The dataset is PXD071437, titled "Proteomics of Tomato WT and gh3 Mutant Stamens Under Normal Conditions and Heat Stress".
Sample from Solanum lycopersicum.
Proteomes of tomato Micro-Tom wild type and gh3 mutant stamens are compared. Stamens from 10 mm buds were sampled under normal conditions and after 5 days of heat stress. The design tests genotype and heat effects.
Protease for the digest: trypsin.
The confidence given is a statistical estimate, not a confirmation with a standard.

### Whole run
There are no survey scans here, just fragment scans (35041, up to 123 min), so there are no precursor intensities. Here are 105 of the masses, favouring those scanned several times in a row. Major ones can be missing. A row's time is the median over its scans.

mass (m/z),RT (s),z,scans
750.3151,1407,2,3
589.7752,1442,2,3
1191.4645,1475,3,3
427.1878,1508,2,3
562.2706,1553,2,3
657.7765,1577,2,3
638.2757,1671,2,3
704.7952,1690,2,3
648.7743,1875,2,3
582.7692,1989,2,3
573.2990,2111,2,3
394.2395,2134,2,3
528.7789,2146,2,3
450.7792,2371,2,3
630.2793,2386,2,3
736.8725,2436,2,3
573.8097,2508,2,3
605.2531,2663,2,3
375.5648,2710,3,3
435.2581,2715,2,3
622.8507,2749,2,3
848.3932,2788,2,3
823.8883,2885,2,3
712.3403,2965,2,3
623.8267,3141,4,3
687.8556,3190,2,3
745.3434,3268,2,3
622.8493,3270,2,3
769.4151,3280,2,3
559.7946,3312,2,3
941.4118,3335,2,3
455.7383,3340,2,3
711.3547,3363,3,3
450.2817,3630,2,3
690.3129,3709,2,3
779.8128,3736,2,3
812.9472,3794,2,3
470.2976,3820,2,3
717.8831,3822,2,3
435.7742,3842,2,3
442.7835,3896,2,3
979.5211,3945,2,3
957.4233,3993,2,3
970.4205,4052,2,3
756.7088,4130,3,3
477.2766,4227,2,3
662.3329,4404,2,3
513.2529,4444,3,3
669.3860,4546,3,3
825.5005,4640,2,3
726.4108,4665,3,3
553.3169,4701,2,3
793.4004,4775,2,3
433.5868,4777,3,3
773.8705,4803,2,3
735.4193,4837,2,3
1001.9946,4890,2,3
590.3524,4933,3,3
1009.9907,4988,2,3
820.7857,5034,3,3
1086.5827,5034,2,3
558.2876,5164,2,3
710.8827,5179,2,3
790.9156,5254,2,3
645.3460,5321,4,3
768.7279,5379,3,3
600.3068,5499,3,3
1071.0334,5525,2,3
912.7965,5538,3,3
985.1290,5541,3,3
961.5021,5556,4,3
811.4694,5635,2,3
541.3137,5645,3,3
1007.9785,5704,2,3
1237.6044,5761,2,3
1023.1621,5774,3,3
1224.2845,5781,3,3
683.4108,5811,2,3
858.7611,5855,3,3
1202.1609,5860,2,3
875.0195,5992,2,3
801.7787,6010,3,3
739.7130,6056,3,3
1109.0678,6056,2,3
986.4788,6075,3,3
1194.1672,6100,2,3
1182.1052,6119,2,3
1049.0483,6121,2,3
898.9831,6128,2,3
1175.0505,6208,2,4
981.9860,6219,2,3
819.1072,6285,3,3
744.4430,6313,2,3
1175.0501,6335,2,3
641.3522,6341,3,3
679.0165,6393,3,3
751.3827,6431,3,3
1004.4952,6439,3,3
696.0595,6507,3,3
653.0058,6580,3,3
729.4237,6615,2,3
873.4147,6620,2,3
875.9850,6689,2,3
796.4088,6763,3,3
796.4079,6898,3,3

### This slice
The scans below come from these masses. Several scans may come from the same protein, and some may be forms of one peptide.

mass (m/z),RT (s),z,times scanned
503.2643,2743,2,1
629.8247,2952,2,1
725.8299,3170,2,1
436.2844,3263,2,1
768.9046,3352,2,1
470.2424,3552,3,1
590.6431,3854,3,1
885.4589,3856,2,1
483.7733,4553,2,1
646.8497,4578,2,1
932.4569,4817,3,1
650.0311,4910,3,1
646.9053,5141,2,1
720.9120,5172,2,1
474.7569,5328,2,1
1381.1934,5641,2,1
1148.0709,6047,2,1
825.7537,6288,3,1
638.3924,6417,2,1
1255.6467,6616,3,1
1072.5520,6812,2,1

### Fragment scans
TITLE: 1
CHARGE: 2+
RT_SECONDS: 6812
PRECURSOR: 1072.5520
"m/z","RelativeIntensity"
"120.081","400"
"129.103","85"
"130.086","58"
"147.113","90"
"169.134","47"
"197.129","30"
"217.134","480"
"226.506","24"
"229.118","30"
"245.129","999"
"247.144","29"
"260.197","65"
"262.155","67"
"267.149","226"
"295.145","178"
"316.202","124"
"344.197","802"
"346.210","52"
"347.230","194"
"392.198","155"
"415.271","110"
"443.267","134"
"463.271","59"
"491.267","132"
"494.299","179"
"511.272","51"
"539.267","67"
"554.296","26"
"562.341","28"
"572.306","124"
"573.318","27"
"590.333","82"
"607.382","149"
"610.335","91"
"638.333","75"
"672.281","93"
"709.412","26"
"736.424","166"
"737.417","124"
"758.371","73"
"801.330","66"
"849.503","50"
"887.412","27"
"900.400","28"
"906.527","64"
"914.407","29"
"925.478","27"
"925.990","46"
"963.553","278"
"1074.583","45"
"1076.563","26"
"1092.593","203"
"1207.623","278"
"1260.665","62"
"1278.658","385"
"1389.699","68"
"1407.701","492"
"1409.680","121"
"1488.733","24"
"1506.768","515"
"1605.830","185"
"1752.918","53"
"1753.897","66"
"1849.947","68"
Annotation: y(1) +K = 147.113, y(2) +L = 260.197, y(3) +S = 347.230, y(4) +F = 494.299, y(5) +L = 607.382, y(6) +E = 736.424, y(7) +I = 849.503, y(8) +G = 906.527, y(9) +G = 963.553, y(10) +E = 1092.593, y(11) +D = 1207.623, y(12) +A = 1278.658, y(13) +E = 1407.701, y(14) +V = 1506.768, y(15) +V = 1605.830, y(16) +F = 1752.918, y(17) +P = 1849.947, y(17)++ = 925.478, b(2) +FF = 295.145, b(3) +P = 392.198, b(4) +F = 539.267, b(5) +V = 638.333, y(1)-H2O = 129.103, y(1)-NH3 = 130.086, y(10)-H2O = 1074.583, y(13)-H2O = 1389.699, a(2) = 267.149, a(4) = 511.272, a(5) = 610.335, int(FP-CO) = 217.134, int(VE) = 229.118, int(FP) = 245.129, int(FV) = 247.144, int(PFV) = 344.197, int(FVV) = 346.210, int(PFVV) = 443.267, int(FPFV) = 491.267, int(PFVVE) = 572.306, Imm-F = 120.081
Interpretation: FFPFVVEADEGGIELFSLK, probability 99%

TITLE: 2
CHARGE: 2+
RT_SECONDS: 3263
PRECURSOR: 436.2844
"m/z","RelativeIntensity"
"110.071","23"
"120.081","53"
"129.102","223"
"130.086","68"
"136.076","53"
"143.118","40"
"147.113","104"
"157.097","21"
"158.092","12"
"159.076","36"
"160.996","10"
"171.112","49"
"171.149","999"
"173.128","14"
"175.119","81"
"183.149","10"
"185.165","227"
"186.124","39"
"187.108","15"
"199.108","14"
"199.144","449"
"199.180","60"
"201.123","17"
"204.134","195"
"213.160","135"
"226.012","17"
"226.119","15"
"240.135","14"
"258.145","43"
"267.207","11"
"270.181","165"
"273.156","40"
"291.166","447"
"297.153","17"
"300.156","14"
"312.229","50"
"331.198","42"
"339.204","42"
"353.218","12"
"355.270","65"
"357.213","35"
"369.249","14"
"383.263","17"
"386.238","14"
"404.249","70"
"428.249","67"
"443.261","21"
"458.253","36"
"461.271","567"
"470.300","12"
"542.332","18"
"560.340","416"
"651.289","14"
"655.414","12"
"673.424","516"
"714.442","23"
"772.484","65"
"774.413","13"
Annotation: y(1) +K = 147.113, y(2) +G = 204.134, y(3) +S = 291.166, y(4) +L = 404.249, y(5) +G = 461.271, y(6) +V = 560.340, y(7) +I = 673.424, b(2) +VV = 199.144, b(3) +I = 312.229, y(1)-H2O = 129.102, y(1)-NH3 = 130.086, y(2)-H2O = 186.124, y(2)-NH3 = 187.108, y(3)-H2O = 273.156, y(4)-H2O = 386.238, y(5)-H2O = 443.261, y(6)-H2O = 542.332, y(7)-H2O = 655.414, a(2) = 171.149, int(GL-CO) = 143.118, int(VG) = 157.097, int(GL) = 171.112, int(LS-CO) = 173.128, int(VI-CO) = 185.165, int(LS) = 201.123, int(VI) = 213.160, int(GLS-H2O) = 240.135, int(GLS) = 258.145, int(IVG) = 270.181, int(VGLS) = 357.213, int(VIVG) = 369.249, int(IVGL) = 383.263
Interpretation: VVIVGLSGK, probability 99%

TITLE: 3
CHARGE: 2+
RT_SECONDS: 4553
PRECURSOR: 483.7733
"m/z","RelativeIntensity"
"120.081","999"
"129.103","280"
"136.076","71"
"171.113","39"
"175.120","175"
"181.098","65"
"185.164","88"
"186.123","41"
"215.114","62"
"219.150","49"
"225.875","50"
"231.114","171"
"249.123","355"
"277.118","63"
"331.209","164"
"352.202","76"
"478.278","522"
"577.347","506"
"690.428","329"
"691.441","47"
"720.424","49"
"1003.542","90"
Annotation: y(1) +R = 175.120, y(3) +VG = 331.209, y(4) +F = 478.278, y(5) +V = 577.347, y(6) +I = 690.428, b(2) +EF = 277.118, y(2)-NH3 = 215.114, a(2) = 249.123, Imm-F = 120.081
Interpretation: EFIVFVGR, probability 99%

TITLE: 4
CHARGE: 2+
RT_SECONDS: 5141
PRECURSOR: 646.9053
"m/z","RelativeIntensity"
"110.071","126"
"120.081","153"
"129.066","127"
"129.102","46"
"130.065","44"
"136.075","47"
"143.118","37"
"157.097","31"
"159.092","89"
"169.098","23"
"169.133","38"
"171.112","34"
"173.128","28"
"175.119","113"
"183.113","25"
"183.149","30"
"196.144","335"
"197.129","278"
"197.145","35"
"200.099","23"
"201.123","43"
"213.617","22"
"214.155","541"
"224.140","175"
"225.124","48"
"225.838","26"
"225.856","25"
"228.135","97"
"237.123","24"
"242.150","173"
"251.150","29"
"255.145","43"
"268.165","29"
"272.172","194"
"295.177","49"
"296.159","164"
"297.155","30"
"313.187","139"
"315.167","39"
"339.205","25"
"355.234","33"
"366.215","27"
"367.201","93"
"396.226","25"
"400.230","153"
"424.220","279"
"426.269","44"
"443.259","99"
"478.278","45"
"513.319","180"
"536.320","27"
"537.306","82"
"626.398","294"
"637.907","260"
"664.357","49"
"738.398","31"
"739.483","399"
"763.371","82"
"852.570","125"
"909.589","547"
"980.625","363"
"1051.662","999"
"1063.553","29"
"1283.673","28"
Annotation: y(1) +R = 175.119, y(2) +P = 272.172, y(3) +Q = 400.230, y(4) +L = 513.319, y(5) +L = 626.398, y(6) +L = 739.483, y(7) +L = 852.570, y(8) +G = 909.589, y(9) +A = 980.625, y(10) +A = 1051.662, b(2) +QI = 242.150, b(3) +A = 313.187, y(2)-NH3 = 255.145, b(2)-H2O = 224.140, b(2)-NH3 = 225.124, b(3)-H2O = 295.177, b(3)-NH3 = 296.159, b(4)-H2O = 366.215, b(4)-NH3 = 367.201, b(5)-NH3 = 424.220, b(6)-H2O = 536.320, b(6)-NH3 = 537.306, a(2) = 214.155, p-H2O++ = 637.907, int(AG) = 129.066, int(GL-CO) = 143.118, int(GL) = 171.112, int(LQP) = 339.205, int(LLQ) = 355.234
Interpretation: QIAAGLLLLQPR, probability 99%

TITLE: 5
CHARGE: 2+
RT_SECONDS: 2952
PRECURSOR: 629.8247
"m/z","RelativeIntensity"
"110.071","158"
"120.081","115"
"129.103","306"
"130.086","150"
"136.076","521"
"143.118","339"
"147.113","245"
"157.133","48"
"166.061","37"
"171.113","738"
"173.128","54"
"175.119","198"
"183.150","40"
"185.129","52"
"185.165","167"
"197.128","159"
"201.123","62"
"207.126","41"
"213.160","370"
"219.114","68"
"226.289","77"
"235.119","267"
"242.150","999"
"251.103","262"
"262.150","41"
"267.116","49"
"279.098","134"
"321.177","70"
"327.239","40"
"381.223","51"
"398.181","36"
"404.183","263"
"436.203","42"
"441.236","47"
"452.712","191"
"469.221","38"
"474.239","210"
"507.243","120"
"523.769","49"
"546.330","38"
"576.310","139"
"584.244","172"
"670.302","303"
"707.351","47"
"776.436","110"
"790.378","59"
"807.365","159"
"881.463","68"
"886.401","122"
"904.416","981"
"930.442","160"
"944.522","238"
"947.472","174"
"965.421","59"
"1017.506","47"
Annotation: y(1) +K = 147.113, y(3) +SS = 321.177, y(4) +D = 436.203, y(5) +A = 507.243, y(6) +Y = 670.302, y(7) +H = 807.365, y(7)++ = 404.183, y(8) +P = 904.416, y(8)++ = 452.712, y(9) +L = 1017.506, b(2) +GL = 171.113, b(3) +A = 242.150, y(1)-H2O = 129.103, y(1)-NH3 = 130.086, y(8)-H2O = 886.401, a(2) = 143.118, int(LA-CO) = 157.133, int(LA) = 185.129, int(PH-CO) = 207.126, int(PH) = 235.119, int(PHY) = 398.181, int(PHYA) = 469.221, int(PHYAD) = 584.244, Imm-H = 110.071, Imm-Y = 136.076
Interpretation: GLALPHYADSSK, probability 99%

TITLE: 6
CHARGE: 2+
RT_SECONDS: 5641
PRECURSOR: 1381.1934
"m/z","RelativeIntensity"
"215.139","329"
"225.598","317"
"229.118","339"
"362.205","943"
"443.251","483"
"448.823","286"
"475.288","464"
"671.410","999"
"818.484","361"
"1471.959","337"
Annotation: y(3) +SQK = 362.205, y(4) +L = 475.288, y(6) +PV = 671.410, y(7) +F = 818.484, b(2) +TI = 215.139, b(4) +VE = 443.251, int(VE) = 229.118
Interpretation: TIVEVEGVGGYYTWSSSQFPVLSQK, probability 90%

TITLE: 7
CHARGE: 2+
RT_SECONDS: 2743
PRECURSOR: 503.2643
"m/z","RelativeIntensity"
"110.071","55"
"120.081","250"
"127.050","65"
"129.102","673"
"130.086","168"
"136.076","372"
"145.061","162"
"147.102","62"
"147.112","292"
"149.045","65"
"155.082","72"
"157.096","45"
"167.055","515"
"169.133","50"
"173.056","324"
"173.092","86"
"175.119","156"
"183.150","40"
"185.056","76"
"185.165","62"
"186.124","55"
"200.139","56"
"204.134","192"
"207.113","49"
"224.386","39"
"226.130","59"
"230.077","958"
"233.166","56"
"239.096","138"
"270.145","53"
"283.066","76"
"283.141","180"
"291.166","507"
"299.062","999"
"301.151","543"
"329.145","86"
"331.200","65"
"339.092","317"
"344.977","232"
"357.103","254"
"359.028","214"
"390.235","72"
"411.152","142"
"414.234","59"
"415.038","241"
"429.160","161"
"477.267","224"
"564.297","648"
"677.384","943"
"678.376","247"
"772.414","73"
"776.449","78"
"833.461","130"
Annotation: y(1) +K = 147.112, y(2) +G = 204.134, y(3) +S = 291.166, y(4) +V = 390.235, y(5) +S = 477.267, y(6) +S = 564.297, y(7) +L = 677.384, y(8) +V = 776.449, b(2) +N[+0.9840]G = 173.056, b(3) +G = 230.077, b(4) +V = 329.145, y(1)-H2O = 129.102, y(1)-NH3 = 130.086, y(2)-H2O = 186.124, a(2) = 145.061, a(4) = 301.151, int(GV) = 157.096
Interpretation: N[+0.9840]GGVLSSVSGK, probability 95%

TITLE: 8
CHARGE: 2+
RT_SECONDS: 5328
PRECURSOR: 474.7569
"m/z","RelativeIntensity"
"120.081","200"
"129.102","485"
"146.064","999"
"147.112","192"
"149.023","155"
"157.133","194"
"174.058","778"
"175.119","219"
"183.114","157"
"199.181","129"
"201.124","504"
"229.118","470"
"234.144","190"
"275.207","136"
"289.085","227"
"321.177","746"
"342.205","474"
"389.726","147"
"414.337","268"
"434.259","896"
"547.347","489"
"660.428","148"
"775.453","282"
Annotation: y(1) +K = 147.112, y(2) +S = 234.144, y(3) +S = 321.177, y(4) +L = 434.259, y(5) +I = 547.347, y(6) +L = 660.428, y(7) +D = 775.453, b(1) +[+42.0106]-M = 174.058, b(2) +D = 289.085, y(1)-H2O = 129.102, a(1) = 146.064, int(LS-H2O) = 183.114, int(LS) = 201.124, int(DL) = 229.118, int(DLI) = 342.205
Interpretation: [+42.0106]-MDLILSSK, probability 99%

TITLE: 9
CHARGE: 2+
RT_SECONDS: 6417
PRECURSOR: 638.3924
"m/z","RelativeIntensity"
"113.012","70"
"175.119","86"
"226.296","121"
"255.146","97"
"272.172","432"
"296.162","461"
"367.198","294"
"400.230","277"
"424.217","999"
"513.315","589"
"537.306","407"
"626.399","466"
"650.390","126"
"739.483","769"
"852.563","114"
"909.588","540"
Against scan 4, the neutral mass is about 17.03 Da lighter. Recurring here: that scan's y(1), y(2), y(3), y(4), y(5), y(6), y(7) and y(8). Moved by the same mass: that scan's b(3) to 296.162.
Annotation: y(1) +R = 175.119, y(2) +P = 272.172, y(3) +Q = 400.230, y(4) +L = 513.315, y(5) +L = 626.399, y(6) +L = 739.483, y(7) +L = 852.563, y(8) +G = 909.588, b(3) +[-17.0265]-QIA = 296.162, b(4) +A = 367.198, b(5) +G = 424.217, b(6) +L = 537.306, b(7) +L = 650.390, y(2)-NH3 = 255.146
Interpretation: [-17.0265]-QIAAGLLLLQPR, probability 99%

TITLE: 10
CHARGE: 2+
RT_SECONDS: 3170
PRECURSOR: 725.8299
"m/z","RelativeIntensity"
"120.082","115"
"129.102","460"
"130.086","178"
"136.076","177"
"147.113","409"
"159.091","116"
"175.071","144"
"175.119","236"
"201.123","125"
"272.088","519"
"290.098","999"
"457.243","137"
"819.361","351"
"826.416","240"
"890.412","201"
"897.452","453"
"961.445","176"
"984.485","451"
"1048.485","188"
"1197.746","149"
Annotation: y(1) +K = 147.113, y(3) +FY = 457.243, y(6) +SQM[+15.9949] = 819.361, y(7) +A = 890.412, y(8) +A = 961.445, y(9) +S = 1048.485, b(2) +SS = 175.071, b(3) +D = 290.098, y(1)-H2O = 129.102, y(1)-NH3 = 130.086, y(8)-CH4SO = 897.452, y(9)-CH4SO = 984.485, b(3)-H2O = 272.088, int(LS) = 201.123, Imm-F = 120.082, Imm-Y = 136.076
Interpretation: SSDLSAASQM[+15.9949]FYK, probability 99%

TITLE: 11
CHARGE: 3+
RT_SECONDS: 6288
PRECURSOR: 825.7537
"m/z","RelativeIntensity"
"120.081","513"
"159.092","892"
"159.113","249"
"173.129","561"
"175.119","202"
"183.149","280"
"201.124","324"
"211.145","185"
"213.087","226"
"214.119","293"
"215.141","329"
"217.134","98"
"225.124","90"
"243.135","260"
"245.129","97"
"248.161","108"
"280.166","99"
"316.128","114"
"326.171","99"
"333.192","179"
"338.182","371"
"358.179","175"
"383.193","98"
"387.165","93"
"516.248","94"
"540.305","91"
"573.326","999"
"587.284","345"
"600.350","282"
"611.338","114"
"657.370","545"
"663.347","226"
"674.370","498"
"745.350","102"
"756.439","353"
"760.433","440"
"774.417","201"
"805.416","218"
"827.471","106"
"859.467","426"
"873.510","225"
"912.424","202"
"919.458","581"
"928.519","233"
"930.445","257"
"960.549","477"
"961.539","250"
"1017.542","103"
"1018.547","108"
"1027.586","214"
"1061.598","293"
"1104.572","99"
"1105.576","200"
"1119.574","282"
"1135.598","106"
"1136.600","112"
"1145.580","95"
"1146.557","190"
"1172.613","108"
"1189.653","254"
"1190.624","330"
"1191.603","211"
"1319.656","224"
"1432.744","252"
Annotation: y(2) +TK = 248.161, y(5) +PDL = 573.326, y(6) +T = 674.370, y(7) +M = 805.416, y(8) +N = 919.458, y(10) +SL = 1119.574, y(12) +EA = 1319.656, y(13) +L = 1432.744, b(2) +SI = 201.124, b(4) +WE = 516.248, b(5) +A = 587.284, b(7) +AS = 745.350, a(2) = 173.129, int(PDL) = 326.171, int(WEA) = 387.165, int(PSILE) = 540.305, int(PSILEA) = 611.338, Imm-W = 159.092
Interpretation: SIWEAASPSILEASLNMTPDLTK via the M+1 peak, probability 99%

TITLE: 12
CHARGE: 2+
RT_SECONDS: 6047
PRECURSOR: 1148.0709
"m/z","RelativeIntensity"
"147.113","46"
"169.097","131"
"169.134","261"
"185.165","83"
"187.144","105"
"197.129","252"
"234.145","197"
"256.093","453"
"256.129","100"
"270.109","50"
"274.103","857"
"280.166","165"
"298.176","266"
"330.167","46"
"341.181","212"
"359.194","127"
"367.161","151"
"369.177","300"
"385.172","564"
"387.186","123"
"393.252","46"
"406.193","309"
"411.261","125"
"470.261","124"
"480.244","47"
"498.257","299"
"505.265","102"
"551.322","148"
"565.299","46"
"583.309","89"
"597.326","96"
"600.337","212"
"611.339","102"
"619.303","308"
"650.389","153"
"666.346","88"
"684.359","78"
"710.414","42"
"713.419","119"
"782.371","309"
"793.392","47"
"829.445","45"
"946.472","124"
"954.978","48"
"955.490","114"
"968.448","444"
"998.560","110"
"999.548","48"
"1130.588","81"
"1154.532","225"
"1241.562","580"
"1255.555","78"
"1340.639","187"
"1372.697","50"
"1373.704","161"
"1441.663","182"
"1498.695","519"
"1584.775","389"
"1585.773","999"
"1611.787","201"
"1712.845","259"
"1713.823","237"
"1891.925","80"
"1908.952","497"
Annotation: y(1) +K = 147.113, y(2) +S = 234.145, y(4) +GD = 406.193, y(5) +V = 505.265, y(6) +N = 619.303, y(7) +Y = 782.371, y(8) +W = 968.448, y(9) +W = 1154.532, y(10) +S = 1241.562, y(11) +V = 1340.639, y(12) +T = 1441.663, y(13) +G = 1498.695, y(14) +L = 1611.787, y(15) +T = 1712.845, y(17) +PV = 1908.952, y(17)++ = 954.978, b(3) +GDT = 274.103, b(4) +I = 387.186, b(6) +PV = 583.309, b(7) +T = 684.359, y(17)-NH3 = 1891.925, y(17)-NH3++ = 946.472, b(3)-H2O = 256.093, b(4)-H2O = 369.177, b(6)-H2O = 565.299, b(7)-H2O = 666.346, a(4) = 359.194, int(PV-CO) = 169.134, int(PV) = 197.129, int(PVT-H2O) = 280.166, int(PVT) = 298.176, int(DTI) = 330.167, int(TIPV) = 411.261
Interpretation: GDTIPVTLGTVSWWYNVGDSK, probability 99%

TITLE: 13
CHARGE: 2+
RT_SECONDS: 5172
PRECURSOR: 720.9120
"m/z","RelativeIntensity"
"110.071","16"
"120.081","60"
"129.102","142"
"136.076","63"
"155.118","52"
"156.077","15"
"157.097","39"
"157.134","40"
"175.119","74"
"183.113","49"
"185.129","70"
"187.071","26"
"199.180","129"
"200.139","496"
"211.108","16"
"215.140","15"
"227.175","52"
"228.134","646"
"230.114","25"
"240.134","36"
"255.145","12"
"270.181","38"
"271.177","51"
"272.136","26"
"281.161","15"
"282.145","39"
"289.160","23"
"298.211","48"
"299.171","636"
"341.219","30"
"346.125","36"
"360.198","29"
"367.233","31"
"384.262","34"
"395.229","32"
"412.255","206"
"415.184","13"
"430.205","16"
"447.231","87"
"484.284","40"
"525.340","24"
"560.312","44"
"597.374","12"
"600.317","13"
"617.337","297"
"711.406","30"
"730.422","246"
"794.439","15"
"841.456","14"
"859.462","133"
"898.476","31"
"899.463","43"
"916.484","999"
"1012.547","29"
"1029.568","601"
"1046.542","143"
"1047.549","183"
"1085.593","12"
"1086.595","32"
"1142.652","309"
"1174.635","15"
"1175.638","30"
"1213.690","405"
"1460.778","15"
Annotation: y(1) +R = 175.119, y(2) +N = 289.160, y(3) +A = 360.198, y(4) +S = 447.231, y(5) +L = 560.312, y(6) +G = 617.337, y(7) +I = 730.422, y(8) +E = 859.462, y(9) +G = 916.484, y(10) +L = 1029.568, y(11) +L = 1142.652, y(12) +A = 1213.690, b(2) +NI = 228.134, b(3) +A = 299.171, b(4) +L = 412.255, b(5) +L = 525.340, b(7) +GE = 711.406, y(2)-NH3 = 272.136, y(4)-NH3 = 430.205, y(8)-H2O = 841.456, y(9)-H2O = 898.476, y(9)-NH3 = 899.463, y(10)-NH3 = 1012.547, b(2)-NH3 = 211.108, b(3)-H2O = 281.161, b(3)-NH3 = 282.145, b(4)-NH3 = 395.229, a(2) = 200.139, a(3) = 271.177, a(4) = 384.262, int(IA-CO) = 157.134, int(IA) = 185.129, int(GE) = 187.071, int(LL-CO) = 199.180, int(LL) = 227.175, int(IAL) = 298.211
Interpretation: NIALLGEIGLSANR, probability 99%

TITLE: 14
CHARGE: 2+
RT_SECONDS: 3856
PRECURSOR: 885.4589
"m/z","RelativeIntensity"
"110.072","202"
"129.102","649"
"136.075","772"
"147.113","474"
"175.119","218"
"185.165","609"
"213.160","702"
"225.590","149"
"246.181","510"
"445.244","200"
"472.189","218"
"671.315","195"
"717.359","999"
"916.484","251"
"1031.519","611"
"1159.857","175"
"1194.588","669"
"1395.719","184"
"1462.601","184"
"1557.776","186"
Annotation: y(1) +K = 147.113, y(2) +V = 246.181, y(6) = 717.359, y(8) +AK = 916.484, y(9) +D = 1031.519, y(10) +Y = 1194.588, y(13) +YSL = 1557.776, b(2) +LV = 213.160, y(1)-H2O = 129.102, b(4)-H2O = 445.244, a(2) = 185.165, int(PC[+57.0215]VD) = 472.189, Imm-Y = 136.075
Interpretation: LVYSLYDAKPC[+57.0215]VDVK, probability 99%

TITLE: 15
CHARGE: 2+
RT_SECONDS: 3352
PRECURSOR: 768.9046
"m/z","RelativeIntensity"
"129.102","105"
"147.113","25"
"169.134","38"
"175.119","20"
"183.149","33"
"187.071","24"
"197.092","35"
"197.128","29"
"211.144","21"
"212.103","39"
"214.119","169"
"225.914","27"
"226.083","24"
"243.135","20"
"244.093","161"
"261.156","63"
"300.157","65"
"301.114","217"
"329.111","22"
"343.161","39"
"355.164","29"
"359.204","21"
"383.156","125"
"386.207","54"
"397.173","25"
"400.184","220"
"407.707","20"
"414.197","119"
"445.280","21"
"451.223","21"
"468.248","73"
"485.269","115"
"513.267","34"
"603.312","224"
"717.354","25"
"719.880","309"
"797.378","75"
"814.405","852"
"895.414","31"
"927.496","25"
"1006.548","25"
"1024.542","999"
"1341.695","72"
Annotation: y(1) +K = 147.113, y(6) = 603.312, y(7) +N = 717.354, y(8) +P = 814.405, y(8)++ = 407.707, y(9) +I = 927.496, y(10) +P = 1024.542, b(2) +VN = 214.119, b(3) +E = 343.161, b(4) +G = 400.184, b(5) +I = 513.267, y(1)-H2O = 129.102, y(8)-NH3 = 797.378, b(2)-NH3 = 197.092, b(4)-NH3 = 383.156, a(5) = 485.269, int(IP-CO) = 183.149, int(EG) = 187.071, int(IP) = 211.144, int(PN) = 212.103, int(NE-H2O) = 226.083, int(NE) = 244.093, int(EGI) = 300.157, int(NEG) = 301.114, int(NEGI) = 414.197
Interpretation: VNEGIPIPNPSNSAK, probability 99%

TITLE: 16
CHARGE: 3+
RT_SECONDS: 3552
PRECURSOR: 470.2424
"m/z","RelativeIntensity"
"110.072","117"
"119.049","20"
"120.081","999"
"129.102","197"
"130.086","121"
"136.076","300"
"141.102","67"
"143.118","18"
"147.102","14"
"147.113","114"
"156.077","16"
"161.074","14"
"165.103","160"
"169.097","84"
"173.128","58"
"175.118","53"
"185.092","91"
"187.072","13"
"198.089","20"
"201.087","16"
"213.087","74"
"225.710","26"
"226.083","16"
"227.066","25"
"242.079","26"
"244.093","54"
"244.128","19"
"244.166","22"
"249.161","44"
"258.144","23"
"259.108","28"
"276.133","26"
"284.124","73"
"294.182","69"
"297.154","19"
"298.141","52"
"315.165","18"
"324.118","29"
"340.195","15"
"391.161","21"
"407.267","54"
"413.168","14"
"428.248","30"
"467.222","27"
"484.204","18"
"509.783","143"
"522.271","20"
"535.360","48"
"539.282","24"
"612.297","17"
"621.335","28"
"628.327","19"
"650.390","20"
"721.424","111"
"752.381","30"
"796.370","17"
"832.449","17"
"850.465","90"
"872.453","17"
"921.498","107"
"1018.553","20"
Annotation: y(1) +K = 147.113, y(2) +F = 294.182, y(3) +L = 407.267, y(4) +K = 535.360, y(5) +D = 650.390, y(6) +A = 721.424, y(7) +E = 850.465, y(8) +A = 921.498, y(9) +P = 1018.553, y(9)++ = 509.783, b(2) +FQ = 276.133, b(3) +D = 391.161, y(1)-H2O = 129.102, y(1)-NH3 = 130.086, y(7)-H2O = 832.449, b(2)-NH3 = 259.108, int(PA-CO) = 141.102, int(PA) = 169.097, int(DP-CO) = 185.092, int(AD) = 187.072, int(AE) = 201.087, int(DP) = 213.087, int(QD) = 244.093, int(DK) = 244.128, int(DPA) = 284.124, int(PAE) = 298.141, int(ADK) = 315.165, int(DPAE) = 413.168, int(ADKL) = 428.248, int(PAEAD) = 484.204, int(PAEADK) = 612.297, Imm-F = 120.081
Interpretation: FQDPAEADKLFK, probability 99%

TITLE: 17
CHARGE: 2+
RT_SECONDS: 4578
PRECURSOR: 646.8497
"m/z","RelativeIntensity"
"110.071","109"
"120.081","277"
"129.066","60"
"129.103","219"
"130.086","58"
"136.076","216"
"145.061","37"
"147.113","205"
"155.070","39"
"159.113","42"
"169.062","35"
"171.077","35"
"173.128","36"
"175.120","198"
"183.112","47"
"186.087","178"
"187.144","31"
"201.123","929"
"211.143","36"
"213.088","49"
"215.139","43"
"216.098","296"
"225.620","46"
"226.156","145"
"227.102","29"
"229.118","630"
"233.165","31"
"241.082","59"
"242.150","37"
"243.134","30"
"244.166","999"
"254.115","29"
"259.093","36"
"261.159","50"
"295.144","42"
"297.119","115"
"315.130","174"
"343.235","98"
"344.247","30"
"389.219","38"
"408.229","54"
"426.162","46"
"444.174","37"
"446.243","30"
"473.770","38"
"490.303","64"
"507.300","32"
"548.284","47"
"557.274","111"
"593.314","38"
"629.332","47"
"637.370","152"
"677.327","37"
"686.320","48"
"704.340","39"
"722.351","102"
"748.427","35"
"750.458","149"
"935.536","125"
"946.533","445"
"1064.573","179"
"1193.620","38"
Annotation: y(1) +K = 147.113, y(2) +P = 244.166, y(3) +V = 343.235, y(4) +F = 490.303, y(5) +F = 637.370, y(6) +L = 750.458, y(8) +GQ = 935.536, y(9) +E = 1064.573, y(10) +E = 1193.620, b(2) +VE = 229.118, y(1)-H2O = 129.103, y(1)-NH3 = 130.086, y(2)-H2O = 226.156, a(2) = 201.123, int(GQ) = 186.087, int(LF-CO) = 233.165, int(EE-H2O) = 241.082, int(QL) = 242.150, int(EE) = 259.093, int(LF) = 261.159, int(FF) = 295.144, int(EGQ-H2O) = 297.119, int(EGQ) = 315.130, int(QLF) = 389.219, int(LFF) = 408.229, int(EEGQ) = 444.174, int(GQLF) = 446.243, int(LFFV) = 507.300, Imm-F = 120.081
Interpretation: VEEGQLFFVPK, probability 99%

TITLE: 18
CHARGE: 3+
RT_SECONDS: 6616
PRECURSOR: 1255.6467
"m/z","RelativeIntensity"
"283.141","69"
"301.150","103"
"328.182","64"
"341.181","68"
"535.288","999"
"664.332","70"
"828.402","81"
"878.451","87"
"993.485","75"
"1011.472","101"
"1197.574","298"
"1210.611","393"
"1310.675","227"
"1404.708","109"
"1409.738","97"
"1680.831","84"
Annotation: none made
Interpretation: not identified

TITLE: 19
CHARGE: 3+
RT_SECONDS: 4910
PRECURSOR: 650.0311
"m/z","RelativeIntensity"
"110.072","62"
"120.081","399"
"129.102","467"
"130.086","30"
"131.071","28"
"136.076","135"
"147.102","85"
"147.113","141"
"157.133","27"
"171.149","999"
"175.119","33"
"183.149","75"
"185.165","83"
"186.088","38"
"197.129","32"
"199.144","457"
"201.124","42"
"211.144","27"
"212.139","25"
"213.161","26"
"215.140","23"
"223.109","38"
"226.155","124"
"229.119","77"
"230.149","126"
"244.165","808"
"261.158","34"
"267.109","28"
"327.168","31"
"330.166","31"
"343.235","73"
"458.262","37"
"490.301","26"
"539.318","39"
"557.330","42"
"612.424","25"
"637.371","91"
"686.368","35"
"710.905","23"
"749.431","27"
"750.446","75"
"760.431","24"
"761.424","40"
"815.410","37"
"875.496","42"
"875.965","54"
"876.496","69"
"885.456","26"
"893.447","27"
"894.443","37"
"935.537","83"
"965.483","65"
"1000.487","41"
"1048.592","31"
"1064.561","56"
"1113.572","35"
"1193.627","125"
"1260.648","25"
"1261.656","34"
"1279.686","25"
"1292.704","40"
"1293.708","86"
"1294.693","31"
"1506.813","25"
Relative to scan 17, the neutral mass is about 655.39 Da heavier. Recurring here: that scan's y(2), y(3), y(4), y(5), y(6), y(8), y(9) and y(10).
Annotation: y(1) +K = 147.113, y(2) +P = 244.165, y(3) +V = 343.235, y(4) +F = 490.301, y(5) +F = 637.371, y(6) +L = 750.446, y(8) +GQ = 935.537, y(9) +E = 1064.561, y(10) +E = 1193.627, y(11) +V = 1292.704, y(12)++ +K = 710.905, y(13)++ +T = 761.424, b(2) +VV = 199.144, y(1)-H2O = 129.102, y(1)-NH3 = 130.086, y(2)-H2O = 226.155, b(12)-H2O = 1293.708, b(12)-NH3 = 1294.693, a(2) = 171.149, int(VL-CO) = 185.165, int(GQ) = 186.088, int(VP) = 197.129, int(LD-CO) = 201.124, int(TK-H2O) = 212.139, int(VL) = 213.161, int(LD) = 229.119, int(TK) = 230.149, int(LF) = 261.158, int(LDT) = 330.166, int(LDTK) = 458.262, Imm-F = 120.081
Interpretation: VVLDTKVEEGQLFFVPK, probability 99%

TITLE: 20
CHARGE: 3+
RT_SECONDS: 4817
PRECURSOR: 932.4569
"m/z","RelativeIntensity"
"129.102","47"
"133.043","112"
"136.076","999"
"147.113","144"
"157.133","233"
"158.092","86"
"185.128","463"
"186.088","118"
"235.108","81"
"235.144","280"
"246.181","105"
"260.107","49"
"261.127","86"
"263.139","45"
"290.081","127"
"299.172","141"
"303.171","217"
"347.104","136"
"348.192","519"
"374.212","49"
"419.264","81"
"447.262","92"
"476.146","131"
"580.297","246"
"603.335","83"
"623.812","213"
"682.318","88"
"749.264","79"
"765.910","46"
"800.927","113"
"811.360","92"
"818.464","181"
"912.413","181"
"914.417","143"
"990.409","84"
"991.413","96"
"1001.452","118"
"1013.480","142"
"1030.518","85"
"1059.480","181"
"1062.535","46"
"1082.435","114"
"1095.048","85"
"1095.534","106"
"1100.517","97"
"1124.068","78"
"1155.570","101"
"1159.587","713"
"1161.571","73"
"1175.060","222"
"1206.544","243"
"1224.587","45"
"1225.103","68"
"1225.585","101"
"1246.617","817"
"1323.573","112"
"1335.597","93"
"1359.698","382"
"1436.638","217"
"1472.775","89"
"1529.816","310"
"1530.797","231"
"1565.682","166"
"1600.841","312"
Annotation: y(1) +K = 147.113, y(2) +V = 246.181, y(5) +EEV = 603.335, y(7) +SK = 818.464, y(9) +ED = 1062.535, y(10) +P = 1159.587, y(10)++ = 580.297, y(11) +S = 1246.617, y(11)++ = 623.812, y(12) +I = 1359.698, y(13) +L = 1472.775, y(14) +G = 1529.816, y(15) +A = 1600.841, y(15)++ = 800.927, y(19)++ = 1030.518, y(20)++ +E = 1095.048, y(21)++ +C[+57.0215] = 1175.060, y(22)++ +V = 1224.587, b(2) +IA = 185.128, b(3) +Y = 348.192, b(4) +V = 447.262, b(9) = 1082.435, b(12) +IAG = 1323.573, y(1)-H2O = 129.102, a(2) = 157.133, a(4) = 419.264, int(AY) = 235.108, int(YV-CO) = 235.144, int(VC[+57.0215]) = 260.107, int(YV) = 263.139, int(C[+57.0215]E) = 290.081, int(C[+57.0215]EG) = 347.104, int(C[+57.0215]EGE) = 476.146, Imm-C(cam) = 133.043, Imm-Y = 136.076
Interpretation: IAYVC[+57.0215]EGEC[+57.0215]IAGLISPEDSKEEVVK, probability 99%

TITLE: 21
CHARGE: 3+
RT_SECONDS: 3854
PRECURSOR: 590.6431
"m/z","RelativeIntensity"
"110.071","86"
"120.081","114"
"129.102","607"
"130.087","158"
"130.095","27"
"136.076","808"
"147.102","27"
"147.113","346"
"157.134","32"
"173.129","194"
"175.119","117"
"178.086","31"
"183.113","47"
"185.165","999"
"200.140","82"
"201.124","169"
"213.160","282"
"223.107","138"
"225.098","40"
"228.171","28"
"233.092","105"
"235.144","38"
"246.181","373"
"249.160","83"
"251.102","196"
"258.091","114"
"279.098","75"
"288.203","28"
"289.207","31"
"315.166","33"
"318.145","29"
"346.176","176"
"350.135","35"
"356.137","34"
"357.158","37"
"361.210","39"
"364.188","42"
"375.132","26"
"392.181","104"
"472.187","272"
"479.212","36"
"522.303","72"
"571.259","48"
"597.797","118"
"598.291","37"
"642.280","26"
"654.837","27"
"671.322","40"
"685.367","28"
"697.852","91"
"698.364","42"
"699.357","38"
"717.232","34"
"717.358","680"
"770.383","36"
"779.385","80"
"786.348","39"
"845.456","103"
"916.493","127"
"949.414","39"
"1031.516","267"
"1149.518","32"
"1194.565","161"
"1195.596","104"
The same neutral mass as scan 14, in a different charge state and at about the same time. Recurring here: that scan's b(2), y(1), y(2), y(6), y(8) and y(9).
Annotation: y(1) +K = 147.113, y(2) +V = 246.181, y(3) +D = 361.210, y(6) +PC[+57.0215]V = 717.358, y(7) +K = 845.456, y(8) +A = 916.493, y(9) +D = 1031.516, y(10)++ +Y = 597.797, y(12)++ +SL = 697.852, y(13)++ +Y = 779.385, b(2) +LV = 213.160, y(1)-H2O = 129.102, y(1)-NH3 = 130.087, y(2)-H2O = 228.171, y(13)-H2O++ = 770.383, a(2) = 185.165, int(SL-CO) = 173.129, int(SL-H2O) = 183.113, int(AK) = 200.140, int(SL) = 201.124, int(YS-CO) = 223.107, int(YS-H2O) = 233.092, int(YS) = 251.102, int(PC[+57.0215]) = 258.091, int(YD) = 279.098, int(DAK) = 315.166, int(YSL-H2O) = 346.176, int(YDA) = 350.135, int(PC[+57.0215]V) = 357.158, int(YSL) = 364.188, int(C[+57.0215]VD) = 375.132, int(LYD) = 392.181, int(PC[+57.0215]VD) = 472.187, int(SLYD) = 479.212, int(PC[+57.0215]VDV) = 571.259, Imm-Y = 136.076
Interpretation: LVYSLYDAKPC[+57.0215]VDVK, probability 99%

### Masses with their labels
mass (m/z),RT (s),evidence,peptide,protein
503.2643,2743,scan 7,N[+0.9840]GGVLSSVSGK,Cupin type-1 domain-containing protein (A0A3Q7FAG9)
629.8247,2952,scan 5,GLALPHYADSSK,Cupin type-1 domain-containing protein (A0A3Q7FAG9)
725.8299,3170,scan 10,SSDLSAASQM[+15.9949]FYK,VAMP-like protein YKT61 (A0A3Q7H396)
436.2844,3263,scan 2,VVIVGLSGK,Cupin type-1 domain-containing protein (A0A3Q7FAG9)
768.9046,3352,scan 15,VNEGIPIPNPSNSAK,Cupin type-1 domain-containing protein (A0A3Q7FAG9)
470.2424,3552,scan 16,FQDPAEADKLFK,VAMP-like protein YKT61 (A0A3Q7H396)
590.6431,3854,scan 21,LVYSLYDAKPC[+57.0215]VDVK,Cupin type-1 domain-containing protein (A0A3Q7FAG9)
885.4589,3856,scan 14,LVYSLYDAKPC[+57.0215]VDVK,Cupin type-1 domain-containing protein (A0A3Q7FAG9)
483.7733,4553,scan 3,EFIVFVGR,VAMP-like protein YKT61 (A0A3Q7H396)
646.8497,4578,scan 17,VEEGQLFFVPK,Cupin type-1 domain-containing protein (A0A3Q7FAG9)
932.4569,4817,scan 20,IAYVC[+57.0215]EGEC[+57.0215]IAGLISPEDSKEEVVK,Cupin type-1 domain-containing protein (A0A3Q7FAG9)
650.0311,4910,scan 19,VVLDTKVEEGQLFFVPK,Cupin type-1 domain-containing protein (A0A3Q7FAG9)
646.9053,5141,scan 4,QIAAGLLLLQPR,Cupin type-1 domain-containing protein (A0A3Q7FAG9)
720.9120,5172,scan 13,NIALLGEIGLSANR,Cupin type-1 domain-containing protein (A0A3Q7FAG9)
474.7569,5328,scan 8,[+42.0106]-MDLILSSK,Cupin type-1 domain-containing protein (A0A3Q7FAG9)
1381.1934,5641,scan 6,TIVEVEGVGGYYTWSSSQFPVLSQK,Cupin type-1 domain-containing protein (A0A3Q7FAG9)
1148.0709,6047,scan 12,GDTIPVTLGTVSWWYNVGDSK,Cupin type-1 domain-containing protein (A0A3Q7FAG9)
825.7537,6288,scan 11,SIWEAASPSILEASLNMTPDLTK via the M+1 peak,Cupin type-1 domain-containing protein (A0A3Q7FAG9)
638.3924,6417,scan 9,[-17.0265]-QIAAGLLLLQPR,Cupin type-1 domain-containing protein (A0A3Q7FAG9)
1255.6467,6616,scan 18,unassigned,-
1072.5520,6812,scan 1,FFPFVVEADEGGIELFSLK,Cupin type-1 domain-containing protein (A0A3Q7FAG9)

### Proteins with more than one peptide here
- Scans 1, 2, 4, 5, 6, 7, 8, 9, 11, 12, 13, 14, 15, 17, 19, 20 and 21: 15 peptides of Cupin type-1 domain-containing protein (LOC104644304, A0A3Q7FAG9). These scans cover residues 1-8, 13-86, 90-110, 175-189, 192-231, 262-306 and 322-344 of its 362 residues.
- Scans 3, 10 and 16: 3 peptides of VAMP-like protein YKT61 (A0A3Q7H396). These scans cover residues 40-47, 131-142 and 175-187 of its 199 residues.